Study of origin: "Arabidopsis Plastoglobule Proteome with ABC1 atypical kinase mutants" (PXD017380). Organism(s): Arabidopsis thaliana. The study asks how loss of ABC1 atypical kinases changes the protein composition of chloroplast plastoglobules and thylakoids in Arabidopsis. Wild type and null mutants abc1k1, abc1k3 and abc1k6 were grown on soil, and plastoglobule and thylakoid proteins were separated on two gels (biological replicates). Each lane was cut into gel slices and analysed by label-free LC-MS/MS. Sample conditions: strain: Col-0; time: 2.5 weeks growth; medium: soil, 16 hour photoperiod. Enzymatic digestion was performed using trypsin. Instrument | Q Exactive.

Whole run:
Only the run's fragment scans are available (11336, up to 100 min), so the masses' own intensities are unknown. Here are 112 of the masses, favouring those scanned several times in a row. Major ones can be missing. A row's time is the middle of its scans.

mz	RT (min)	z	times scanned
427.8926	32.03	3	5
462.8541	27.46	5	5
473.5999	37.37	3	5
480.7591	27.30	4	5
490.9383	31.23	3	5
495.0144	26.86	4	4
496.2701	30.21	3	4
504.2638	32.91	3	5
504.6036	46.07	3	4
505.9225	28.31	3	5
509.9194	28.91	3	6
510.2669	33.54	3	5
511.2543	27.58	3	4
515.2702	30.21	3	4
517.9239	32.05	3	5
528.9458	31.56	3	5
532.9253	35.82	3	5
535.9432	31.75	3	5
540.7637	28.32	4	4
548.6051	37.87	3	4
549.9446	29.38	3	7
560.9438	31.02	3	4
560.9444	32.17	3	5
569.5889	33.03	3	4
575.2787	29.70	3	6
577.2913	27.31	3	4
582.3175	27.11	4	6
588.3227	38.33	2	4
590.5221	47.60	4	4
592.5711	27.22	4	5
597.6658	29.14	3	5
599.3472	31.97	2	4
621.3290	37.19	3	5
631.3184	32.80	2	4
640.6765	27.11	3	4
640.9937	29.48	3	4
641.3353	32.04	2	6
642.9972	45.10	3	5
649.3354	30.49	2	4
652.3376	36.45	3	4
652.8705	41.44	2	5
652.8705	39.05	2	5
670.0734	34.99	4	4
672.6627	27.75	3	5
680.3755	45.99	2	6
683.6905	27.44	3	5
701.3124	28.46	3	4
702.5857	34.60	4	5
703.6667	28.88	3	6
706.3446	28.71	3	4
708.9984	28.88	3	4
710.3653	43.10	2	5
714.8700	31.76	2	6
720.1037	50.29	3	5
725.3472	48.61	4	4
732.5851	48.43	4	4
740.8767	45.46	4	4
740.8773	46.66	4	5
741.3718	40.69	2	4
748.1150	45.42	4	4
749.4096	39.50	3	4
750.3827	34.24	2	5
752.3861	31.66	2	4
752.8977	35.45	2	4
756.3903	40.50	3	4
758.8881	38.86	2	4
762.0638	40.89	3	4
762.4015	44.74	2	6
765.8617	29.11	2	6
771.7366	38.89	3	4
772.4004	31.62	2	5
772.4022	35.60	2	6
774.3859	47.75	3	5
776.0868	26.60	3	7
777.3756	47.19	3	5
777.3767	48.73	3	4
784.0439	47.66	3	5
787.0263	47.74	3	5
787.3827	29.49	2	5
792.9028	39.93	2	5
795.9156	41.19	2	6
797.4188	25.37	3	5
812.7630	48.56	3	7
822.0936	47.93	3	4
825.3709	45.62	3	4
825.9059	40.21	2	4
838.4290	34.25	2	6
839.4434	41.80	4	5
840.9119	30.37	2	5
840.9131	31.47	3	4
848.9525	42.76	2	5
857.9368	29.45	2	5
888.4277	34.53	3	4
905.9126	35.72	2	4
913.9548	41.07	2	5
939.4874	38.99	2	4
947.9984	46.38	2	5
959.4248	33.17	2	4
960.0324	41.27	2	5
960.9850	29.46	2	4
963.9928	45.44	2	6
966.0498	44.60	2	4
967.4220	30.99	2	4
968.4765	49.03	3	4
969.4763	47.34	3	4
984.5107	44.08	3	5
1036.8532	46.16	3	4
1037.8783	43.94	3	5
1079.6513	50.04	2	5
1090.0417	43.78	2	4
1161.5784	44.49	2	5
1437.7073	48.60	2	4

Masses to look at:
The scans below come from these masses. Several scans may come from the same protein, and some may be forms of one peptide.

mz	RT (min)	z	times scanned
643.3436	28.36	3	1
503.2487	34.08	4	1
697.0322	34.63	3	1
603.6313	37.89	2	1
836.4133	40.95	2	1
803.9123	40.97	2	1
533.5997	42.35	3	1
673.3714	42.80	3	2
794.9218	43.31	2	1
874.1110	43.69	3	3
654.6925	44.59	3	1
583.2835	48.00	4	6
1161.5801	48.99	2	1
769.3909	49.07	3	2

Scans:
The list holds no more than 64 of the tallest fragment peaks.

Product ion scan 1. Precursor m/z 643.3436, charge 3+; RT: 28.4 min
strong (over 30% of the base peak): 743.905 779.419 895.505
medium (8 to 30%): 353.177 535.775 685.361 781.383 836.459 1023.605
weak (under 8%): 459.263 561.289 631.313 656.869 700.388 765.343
Candidate peptides:
* EGALASSTTSKPLPEVGQR | high, 90%
Matched peaks: y4 at 459.263 | y6 at 685.361 | y8 at 895.505 | y9 at 1023.605 | y12^2 at 656.869 | y13^2 at 700.388 | y14^2 at 743.905 | y15^2 at 779.419 | b4-H2O at 353.177

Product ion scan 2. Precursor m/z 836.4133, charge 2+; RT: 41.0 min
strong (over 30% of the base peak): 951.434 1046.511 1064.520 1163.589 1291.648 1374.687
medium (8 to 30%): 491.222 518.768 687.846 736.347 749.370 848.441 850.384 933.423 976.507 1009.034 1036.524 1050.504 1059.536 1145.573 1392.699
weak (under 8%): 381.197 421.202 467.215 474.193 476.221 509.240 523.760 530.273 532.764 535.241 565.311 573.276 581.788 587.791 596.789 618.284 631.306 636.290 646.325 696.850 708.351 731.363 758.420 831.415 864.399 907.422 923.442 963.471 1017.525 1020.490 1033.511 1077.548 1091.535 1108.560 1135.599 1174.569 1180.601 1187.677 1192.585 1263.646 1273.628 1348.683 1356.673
Candidate peptides:
* LSDPWHNTIVQTFN | very high, 99%
Matched peaks: y4 at 509.240 | y11 at 1356.673 | b6 at 736.347 | b7 at 850.384 | b8 at 951.434 | b8^2 at 476.221 | b9 at 1064.520 | b9^2 at 532.764 | b10 at 1163.589 | b11 at 1291.648 | b11^2 at 646.325 | b12 at 1392.699 | b12^2 at 696.850 | y4-H2O at 491.222 | b8-H2O at 933.423 | b8-H2O^2 at 467.215 | b9-H2O at 1046.511 | b9-H2O^2 at 523.760 | b10-H2O at 1145.573 | b11-H2O at 1273.628 | b12-H2O at 1374.687 | b12-H2O^2 at 687.846 | a6 at 708.351 | a8 at 923.442 | a9 at 1036.524 | a10 at 1135.599 | a11 at 1263.646 | internal PWH at 421.202 | internal PWHN at 535.241 | internal PWHNT at 636.290

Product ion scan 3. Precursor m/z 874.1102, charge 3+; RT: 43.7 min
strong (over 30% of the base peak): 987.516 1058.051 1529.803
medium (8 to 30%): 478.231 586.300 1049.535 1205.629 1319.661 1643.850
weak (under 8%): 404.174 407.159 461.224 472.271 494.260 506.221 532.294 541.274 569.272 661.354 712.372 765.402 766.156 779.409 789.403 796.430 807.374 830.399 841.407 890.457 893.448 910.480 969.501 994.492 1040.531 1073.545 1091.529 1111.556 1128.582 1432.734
Candidate peptides:
* GEVGYPGGIFNPLNFAPTQEAK(+57.02)EK | very low, 25%
* GEVGYPGGIFNPLNFAPTQE(+57.02)AKEK | very low, 5%
* GEVGYPGGIFNPLNFAPTQEAKE(+57.02)K | very low, 5%
Matched peaks under the best match: y5 at 661.354 | y6 at 789.403 | y7 at 890.457 | y8 at 987.516 | y8^2 at 494.260 | y10 at 1205.629 | y11 at 1319.661 | y12 at 1432.734 | y13 at 1529.803 | y13^2 at 765.402 | y14 at 1643.850 | y19^2 at 1058.051 | b5 at 506.221 | b9 at 830.399 | b11 at 1091.529 | y8-H2O at 969.501 | y9-H2O at 1040.531 | y19-NH3^2 at 1049.535 | a5 at 478.231 | internal PGGIFN at 586.300

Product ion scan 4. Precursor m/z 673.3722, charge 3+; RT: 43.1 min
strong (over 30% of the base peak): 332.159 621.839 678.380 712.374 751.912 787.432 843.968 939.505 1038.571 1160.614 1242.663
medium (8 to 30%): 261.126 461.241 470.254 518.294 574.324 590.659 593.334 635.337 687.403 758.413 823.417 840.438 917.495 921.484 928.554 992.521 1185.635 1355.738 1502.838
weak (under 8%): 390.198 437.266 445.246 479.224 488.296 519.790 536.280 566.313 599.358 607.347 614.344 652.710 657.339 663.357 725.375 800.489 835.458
Candidate peptides:
* LAM(+15.99)LAFLGFVVQH(+57.02)NVTGK | high, 90%
Matched peaks: y5 at 518.294 | y6 at 712.374 | y7 at 840.438 | y8 at 939.505 | y8^2 at 470.254 | y9 at 1038.571 | y9^2 at 519.790 | y10 at 1185.635 | y10^2 at 593.334 | y11 at 1242.663 | y11^2 at 621.839 | y12 at 1355.738 | y12^2 at 678.380 | y13 at 1502.838 | y13^2 at 751.912 | y14^2 at 787.432 | y15^2 at 843.968 | y16^2 at 917.495 | b3 at 332.159 | b4 at 445.246 | b6 at 663.357 | y7-NH3 at 823.417 | y8-H2O at 921.484 | y8-H2O^2 at 461.241 | y15-NH3^2 at 835.458 | b6-CH4SO at 599.358 | b7-H2O at 758.413 | internal M(+15.99)L at 261.126

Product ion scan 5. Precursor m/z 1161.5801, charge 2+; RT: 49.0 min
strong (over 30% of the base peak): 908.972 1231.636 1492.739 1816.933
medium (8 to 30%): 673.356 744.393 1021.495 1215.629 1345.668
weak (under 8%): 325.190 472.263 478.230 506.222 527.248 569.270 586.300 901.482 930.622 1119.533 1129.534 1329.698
Candidate peptides: no confident match

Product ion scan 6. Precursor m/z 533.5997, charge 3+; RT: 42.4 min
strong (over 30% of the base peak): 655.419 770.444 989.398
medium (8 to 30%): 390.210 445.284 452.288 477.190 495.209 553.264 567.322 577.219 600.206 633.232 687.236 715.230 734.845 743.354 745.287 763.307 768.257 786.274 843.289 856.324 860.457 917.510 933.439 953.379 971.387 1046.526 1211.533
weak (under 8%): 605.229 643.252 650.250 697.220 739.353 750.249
Candidate peptides:
* IGIINVPEWYDAGK + an aluminium ion in place of three protons (+23.958 Da) (site open) | low, 40%
Matched peaks: y5 at 553.264 | y6 at 739.353 | y8 at 989.398 | y8^2 at 495.209 | y13^2 at 743.354 | b8 at 860.457 | b9 at 1046.526 | y8-H2O at 971.387 | y13-NH3^2 at 734.845 | internal PE(+23.96)WY at 600.206 | internal PE(+23.96)WYD at 715.230 | internal PE(+23.96)WYDA at 786.274

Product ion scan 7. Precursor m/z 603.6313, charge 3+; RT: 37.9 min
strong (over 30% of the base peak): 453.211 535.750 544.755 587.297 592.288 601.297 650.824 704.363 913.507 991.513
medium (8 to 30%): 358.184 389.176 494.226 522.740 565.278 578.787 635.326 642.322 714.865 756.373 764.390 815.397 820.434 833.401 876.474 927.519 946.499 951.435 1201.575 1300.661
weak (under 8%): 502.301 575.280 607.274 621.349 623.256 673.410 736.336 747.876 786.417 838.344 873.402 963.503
Relative to scan 2, the neutral mass is about 137.06 Da heavier. Shifted by that mass, divided by the ion's charge: that scan's b6 to 873.402 (b7 here), b8^2 to 544.755 (b9^2 here), b9 to 1201.575 (b10 here), b9^2 to 601.297 (b10^2 here), b10 to 1300.661 (b11 here).
Candidate peptides:
* HLSDPWHNTIVQTFN | very high, 99%
Matched peaks: b4 at 453.211 | b6 at 736.336 | b7 at 873.402 | b8^2 at 494.226 | b9^2 at 544.755 | b10 at 1201.575 | b10^2 at 601.297 | b11 at 1300.661 | b11^2 at 650.824 | b12^2 at 714.865 | y6-NH3 at 704.363 | b9-H2O^2 at 535.750 | b10-H2O^2 at 592.288 | b11-NH3^2 at 642.322 | b13-H2O^2 at 756.373

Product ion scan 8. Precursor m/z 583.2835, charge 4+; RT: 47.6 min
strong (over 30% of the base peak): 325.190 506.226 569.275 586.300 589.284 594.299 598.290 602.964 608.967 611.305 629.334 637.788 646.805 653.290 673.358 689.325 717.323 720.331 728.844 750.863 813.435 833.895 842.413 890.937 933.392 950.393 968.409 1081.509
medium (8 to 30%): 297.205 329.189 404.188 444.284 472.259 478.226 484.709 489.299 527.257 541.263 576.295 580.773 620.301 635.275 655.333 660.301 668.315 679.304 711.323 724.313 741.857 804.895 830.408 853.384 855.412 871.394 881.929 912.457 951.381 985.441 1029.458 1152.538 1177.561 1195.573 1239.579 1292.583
Candidate peptides: no reliable match

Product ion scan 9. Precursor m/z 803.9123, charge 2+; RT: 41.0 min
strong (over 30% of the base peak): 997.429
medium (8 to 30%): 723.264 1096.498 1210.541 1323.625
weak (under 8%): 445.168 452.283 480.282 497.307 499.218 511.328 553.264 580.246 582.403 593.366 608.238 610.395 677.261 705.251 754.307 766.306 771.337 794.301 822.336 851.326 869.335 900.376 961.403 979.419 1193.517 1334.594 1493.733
Candidate peptides:
* IGIINVPEW(+31.99)YDAGK | high, 90%
Matched peaks: y5 at 553.264 | y6 at 771.337 | y7 at 900.376 | y8 at 997.429 | y8^2 at 499.218 | y9 at 1096.498 | y10 at 1210.541 | y11 at 1323.625 | y13 at 1493.733 | b5 at 511.328 | b6 at 610.395 | y6-NH3 at 754.307 | y8-H2O at 979.419 | y10-NH3 at 1193.517 | b6-NH3 at 593.366 | a6 at 582.403 | internal PEW(+31.99)Y at 608.238 | internal PEW(+31.99)YD at 723.264 | internal PEW(+31.99)YDA at 794.301

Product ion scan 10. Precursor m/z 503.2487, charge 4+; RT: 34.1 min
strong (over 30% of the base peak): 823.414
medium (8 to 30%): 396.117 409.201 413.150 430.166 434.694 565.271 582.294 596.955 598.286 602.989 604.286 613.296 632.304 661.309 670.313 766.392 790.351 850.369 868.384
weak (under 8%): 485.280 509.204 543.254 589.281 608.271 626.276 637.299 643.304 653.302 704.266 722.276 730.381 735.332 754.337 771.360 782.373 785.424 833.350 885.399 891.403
Candidate peptides:
* WQDIKNPGSVNQDPIFK + an aluminium ion in place of three protons (+23.958 Da) (site open) | low, 40%
Matched peaks: y5 at 643.304 | y6 at 771.360 | y7 at 885.399 | y11^2 at 613.296 | y12^2 at 670.313 | b3 at 430.166 | b4 at 543.254 | y5-NH3 at 626.276 | y6-NH3 at 754.337 | y7-NH3 at 868.384 | y7-NH3^2 at 434.694 | y11-H2O^2 at 604.286 | y12-H2O^2 at 661.309 | b3-NH3 at 413.150

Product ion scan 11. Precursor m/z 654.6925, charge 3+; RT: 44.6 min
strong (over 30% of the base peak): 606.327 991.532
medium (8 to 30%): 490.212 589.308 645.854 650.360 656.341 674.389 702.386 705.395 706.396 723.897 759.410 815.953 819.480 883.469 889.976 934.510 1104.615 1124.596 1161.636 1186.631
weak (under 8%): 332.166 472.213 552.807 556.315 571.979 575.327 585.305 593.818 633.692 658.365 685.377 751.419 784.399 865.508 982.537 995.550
Against scan 4, the neutral mass is about 56.04 Da lighter. The peaks in common include that scan's b3. Shifted by that mass: that scan's y6 to 656.341, y7 to 784.399, y8 to 883.469, y9 to 982.537, y11 to 1186.631.
Candidate peptides:
* LAM(+15.99)LAFLGFVVQHN(+0.98)VTGK | high, 90%
Matched peaks: y6 at 656.341 | y7 at 784.399 | y8 at 883.469 | y9 at 982.537 | y11 at 1186.631 | y11^2 at 593.818 | y12^2 at 650.360 | y13^2 at 723.897 | y14^2 at 759.410 | y15^2 at 815.953 | b3 at 332.166 | y11-NH3^2 at 585.305

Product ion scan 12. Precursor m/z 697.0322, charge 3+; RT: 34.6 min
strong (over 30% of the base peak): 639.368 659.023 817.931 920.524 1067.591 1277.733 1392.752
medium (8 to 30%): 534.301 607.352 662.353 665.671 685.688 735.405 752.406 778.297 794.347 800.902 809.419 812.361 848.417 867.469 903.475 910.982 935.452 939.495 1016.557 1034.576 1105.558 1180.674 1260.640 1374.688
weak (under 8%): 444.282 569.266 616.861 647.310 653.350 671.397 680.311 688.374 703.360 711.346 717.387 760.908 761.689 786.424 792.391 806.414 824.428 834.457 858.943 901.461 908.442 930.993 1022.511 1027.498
Candidate peptides:
* NPGSVNQDPIFK(+57.02)QYSLPK | high, 90%
Matched peaks: y4 at 444.282 | y5 at 607.352 | y6 at 735.405 | y7 at 920.524 | y8 at 1067.591 | y8^2 at 534.301 | y9 at 1180.674 | y10 at 1277.733 | y10^2 at 639.368 | y11 at 1392.752 | y12^2 at 760.908 | y13^2 at 817.931 | y14^2 at 867.469 | y15^2 at 910.982 | y16^2 at 939.495 | b6 at 569.266 | b8 at 812.361 | y6-H2O at 717.387 | y11-NH3^2 at 688.374 | y12-NH3^2 at 752.406 | y13-NH3^2 at 809.419 | y14-NH3^2 at 858.943 | y16-NH3^2 at 930.993 | b7-NH3 at 680.311 | b8-H2O at 794.347 | internal PIFK(+57.02)QY at 834.457

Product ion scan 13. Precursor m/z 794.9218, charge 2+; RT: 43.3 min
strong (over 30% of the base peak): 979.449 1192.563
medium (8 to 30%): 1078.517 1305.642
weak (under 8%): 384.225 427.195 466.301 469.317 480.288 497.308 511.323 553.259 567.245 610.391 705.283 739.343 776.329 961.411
Candidate peptides:
* IGIINVPE(+14.02)WYDAGK | low, 40%
Matched peaks: y5 at 553.259 | y6 at 739.343 | y8 at 979.449 | y9 at 1078.517 | y10 at 1192.563 | y11 at 1305.642 | b5 at 511.323 | b6 at 610.391 | internal PE(+14.02)W at 427.195 | internal PE(+14.02)WYD at 705.283 | internal PE(+14.02)WYDA at 776.329

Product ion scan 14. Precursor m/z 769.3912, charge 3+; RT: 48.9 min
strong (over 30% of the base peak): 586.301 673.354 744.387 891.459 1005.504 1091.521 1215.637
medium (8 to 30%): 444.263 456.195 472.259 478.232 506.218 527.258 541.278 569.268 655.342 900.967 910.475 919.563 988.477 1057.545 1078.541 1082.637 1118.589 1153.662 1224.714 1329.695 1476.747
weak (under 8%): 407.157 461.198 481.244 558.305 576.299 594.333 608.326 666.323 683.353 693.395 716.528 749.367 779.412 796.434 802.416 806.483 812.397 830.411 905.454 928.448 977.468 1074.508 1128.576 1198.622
Candidate peptides:
* GEVGYPGGIFNPLNFAPTQEAK | high, 90%
Matched peaks: y5 at 576.299 | y6 at 673.354 | y7 at 744.387 | y8 at 891.459 | y9 at 1005.504 | y10 at 1118.589 | y11 at 1215.637 | y11^2 at 608.326 | y12 at 1329.695 | y13 at 1476.747 | y17^2 at 900.967 | b5 at 506.218 | b9 at 830.411 | b10 at 977.468 | b11 at 1091.521 | y6-H2O at 655.342 | y9-NH3 at 988.477 | y11-NH3 at 1198.622 | b9-H2O at 812.397 | b11-NH3 at 1074.508 | a5 at 478.232 | a9 at 802.416 | internal IFNP at 472.259 | internal PGGIFN at 586.301

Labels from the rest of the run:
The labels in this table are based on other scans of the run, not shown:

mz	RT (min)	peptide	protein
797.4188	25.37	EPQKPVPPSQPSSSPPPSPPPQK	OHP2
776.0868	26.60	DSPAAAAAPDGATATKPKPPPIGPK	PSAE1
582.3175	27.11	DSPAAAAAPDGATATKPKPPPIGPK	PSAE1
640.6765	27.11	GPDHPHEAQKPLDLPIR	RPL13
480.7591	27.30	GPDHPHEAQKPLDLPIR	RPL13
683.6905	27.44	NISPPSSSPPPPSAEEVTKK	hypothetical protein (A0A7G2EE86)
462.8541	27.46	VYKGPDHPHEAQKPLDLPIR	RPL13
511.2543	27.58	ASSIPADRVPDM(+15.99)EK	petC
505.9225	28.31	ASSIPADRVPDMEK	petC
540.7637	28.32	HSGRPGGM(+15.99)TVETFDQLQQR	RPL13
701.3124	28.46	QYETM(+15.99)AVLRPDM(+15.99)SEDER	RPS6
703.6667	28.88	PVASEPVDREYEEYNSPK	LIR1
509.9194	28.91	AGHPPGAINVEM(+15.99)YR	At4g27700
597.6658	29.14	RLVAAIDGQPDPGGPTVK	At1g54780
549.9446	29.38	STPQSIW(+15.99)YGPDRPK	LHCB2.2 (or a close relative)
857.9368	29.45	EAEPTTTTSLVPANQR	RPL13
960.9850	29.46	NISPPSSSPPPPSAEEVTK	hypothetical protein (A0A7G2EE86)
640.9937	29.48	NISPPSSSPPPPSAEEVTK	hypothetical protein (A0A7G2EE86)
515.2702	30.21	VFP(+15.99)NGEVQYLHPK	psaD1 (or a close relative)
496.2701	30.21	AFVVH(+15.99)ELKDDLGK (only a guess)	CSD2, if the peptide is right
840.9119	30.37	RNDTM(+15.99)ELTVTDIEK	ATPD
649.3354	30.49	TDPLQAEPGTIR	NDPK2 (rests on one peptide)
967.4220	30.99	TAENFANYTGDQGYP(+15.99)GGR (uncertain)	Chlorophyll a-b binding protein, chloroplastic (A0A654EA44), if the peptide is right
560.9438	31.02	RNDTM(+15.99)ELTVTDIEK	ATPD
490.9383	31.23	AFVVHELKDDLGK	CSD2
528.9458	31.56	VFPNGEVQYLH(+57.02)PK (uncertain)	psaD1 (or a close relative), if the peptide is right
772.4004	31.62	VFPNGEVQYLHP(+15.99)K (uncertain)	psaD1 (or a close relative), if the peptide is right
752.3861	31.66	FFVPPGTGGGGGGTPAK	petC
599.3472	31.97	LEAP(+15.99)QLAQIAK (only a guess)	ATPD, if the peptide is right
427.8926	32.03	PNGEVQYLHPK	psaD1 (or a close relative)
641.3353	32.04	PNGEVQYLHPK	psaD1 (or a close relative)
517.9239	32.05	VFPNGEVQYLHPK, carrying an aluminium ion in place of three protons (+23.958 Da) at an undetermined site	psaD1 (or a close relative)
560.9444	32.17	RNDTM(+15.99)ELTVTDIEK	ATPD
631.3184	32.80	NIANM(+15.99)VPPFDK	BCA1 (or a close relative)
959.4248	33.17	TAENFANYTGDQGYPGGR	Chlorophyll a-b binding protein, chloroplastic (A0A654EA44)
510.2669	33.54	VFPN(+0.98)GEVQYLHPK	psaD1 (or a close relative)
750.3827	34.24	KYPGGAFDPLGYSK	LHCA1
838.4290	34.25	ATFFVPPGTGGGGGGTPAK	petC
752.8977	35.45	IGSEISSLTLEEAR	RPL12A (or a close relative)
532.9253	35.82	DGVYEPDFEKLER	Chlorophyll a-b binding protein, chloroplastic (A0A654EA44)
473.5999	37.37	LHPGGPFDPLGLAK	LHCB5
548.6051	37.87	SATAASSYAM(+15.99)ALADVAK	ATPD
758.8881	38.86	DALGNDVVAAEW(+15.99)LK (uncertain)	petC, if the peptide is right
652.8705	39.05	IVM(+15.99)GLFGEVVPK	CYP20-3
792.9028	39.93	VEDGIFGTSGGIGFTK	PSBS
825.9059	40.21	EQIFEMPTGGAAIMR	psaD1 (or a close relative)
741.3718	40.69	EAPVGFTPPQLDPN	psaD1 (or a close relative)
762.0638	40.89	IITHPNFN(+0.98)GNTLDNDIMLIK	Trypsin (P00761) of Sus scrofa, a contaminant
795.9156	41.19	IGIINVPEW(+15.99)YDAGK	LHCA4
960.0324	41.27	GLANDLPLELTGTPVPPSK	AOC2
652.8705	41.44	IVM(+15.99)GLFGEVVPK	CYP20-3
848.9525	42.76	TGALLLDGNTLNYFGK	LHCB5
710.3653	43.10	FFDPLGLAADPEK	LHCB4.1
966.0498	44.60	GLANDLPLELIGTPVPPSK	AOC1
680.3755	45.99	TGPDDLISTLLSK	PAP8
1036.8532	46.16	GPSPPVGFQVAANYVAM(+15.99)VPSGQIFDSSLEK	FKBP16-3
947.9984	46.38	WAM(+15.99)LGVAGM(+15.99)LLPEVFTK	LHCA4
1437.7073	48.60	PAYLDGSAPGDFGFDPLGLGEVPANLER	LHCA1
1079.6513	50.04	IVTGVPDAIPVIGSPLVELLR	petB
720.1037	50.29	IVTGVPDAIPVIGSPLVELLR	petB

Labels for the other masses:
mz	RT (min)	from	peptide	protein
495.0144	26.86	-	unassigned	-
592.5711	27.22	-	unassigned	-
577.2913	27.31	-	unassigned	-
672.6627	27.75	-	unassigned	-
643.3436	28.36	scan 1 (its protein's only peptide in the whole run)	EGALASSTTSKPLPEVGQR	ALB3 (rests on one peptide)
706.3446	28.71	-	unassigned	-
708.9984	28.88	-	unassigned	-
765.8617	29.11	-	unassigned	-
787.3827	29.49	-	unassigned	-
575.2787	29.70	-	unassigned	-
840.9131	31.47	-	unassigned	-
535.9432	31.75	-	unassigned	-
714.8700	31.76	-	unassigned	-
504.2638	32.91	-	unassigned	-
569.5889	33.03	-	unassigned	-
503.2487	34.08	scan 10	WQDIKNPGSVNQDPIFK and an aluminium ion in place of three protons (+23.958 Da), position not fixed by the fragments (only a guess)	LHCA4, if the peptide is right
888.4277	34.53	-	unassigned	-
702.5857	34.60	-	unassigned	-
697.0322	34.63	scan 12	NPGSVNQDPIFK(+57.02)QYSLPK	LHCA4
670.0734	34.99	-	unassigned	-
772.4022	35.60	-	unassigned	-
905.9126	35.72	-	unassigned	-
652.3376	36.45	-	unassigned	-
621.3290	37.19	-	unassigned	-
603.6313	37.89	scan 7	HLSDPWHNTIVQTFN	LHCA4
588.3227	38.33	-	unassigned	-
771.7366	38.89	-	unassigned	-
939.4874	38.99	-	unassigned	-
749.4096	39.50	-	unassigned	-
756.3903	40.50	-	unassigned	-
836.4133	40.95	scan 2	LSDPWHNTIVQTFN	LHCA4
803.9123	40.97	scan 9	IGIINVPEW(+31.99)YDAGK	LHCA4
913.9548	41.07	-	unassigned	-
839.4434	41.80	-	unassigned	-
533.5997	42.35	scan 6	IGIINVPEWYDAGK with an aluminium ion in place of three protons (+23.958 Da); the site is not settled (only a guess)	LHCA4, if the peptide is right
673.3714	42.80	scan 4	LAM(+15.99)LAFLGFVVQH(+57.02)NVTGK	LHCA4
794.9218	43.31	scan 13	IGIINVPE(+14.02)WYDAGK (only a guess)	LHCA4, if the peptide is right
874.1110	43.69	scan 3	GEVGYPGGIFNPLNFAPTQEAK(+57.02)EK (only a guess)	LHCA4, if the peptide is right
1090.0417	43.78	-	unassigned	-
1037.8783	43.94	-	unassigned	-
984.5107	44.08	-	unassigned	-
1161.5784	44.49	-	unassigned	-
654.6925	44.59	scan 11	LAM(+15.99)LAFLGFVVQHN(+0.98)VTGK	LHCA4
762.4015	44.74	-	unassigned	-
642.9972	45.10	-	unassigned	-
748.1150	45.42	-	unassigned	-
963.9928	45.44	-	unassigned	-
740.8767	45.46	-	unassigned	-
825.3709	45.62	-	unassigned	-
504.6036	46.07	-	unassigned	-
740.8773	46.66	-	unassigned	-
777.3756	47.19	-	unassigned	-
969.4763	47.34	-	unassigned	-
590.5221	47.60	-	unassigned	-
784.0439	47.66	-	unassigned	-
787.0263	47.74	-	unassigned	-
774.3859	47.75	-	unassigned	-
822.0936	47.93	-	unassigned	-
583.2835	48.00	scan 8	unassigned	-
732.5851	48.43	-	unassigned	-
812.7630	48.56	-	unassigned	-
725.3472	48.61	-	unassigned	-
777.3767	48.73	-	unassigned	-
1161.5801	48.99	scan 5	unassigned	-
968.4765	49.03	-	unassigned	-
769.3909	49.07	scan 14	GEVGYPGGIFNPLNFAPTQEAK	LHCA4

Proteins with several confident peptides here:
- Scans 2, 4, 7, 9, 11, 12 and 14: 6 peptides of Chlorophyll a-b binding protein 4, chloroplastic (LHCA4, P27521). These scans cover residues 119-132, 163-202, 211-228 and 237-251 of its 251 residues. Scans 3, 6, 10 and 13 may belong here too.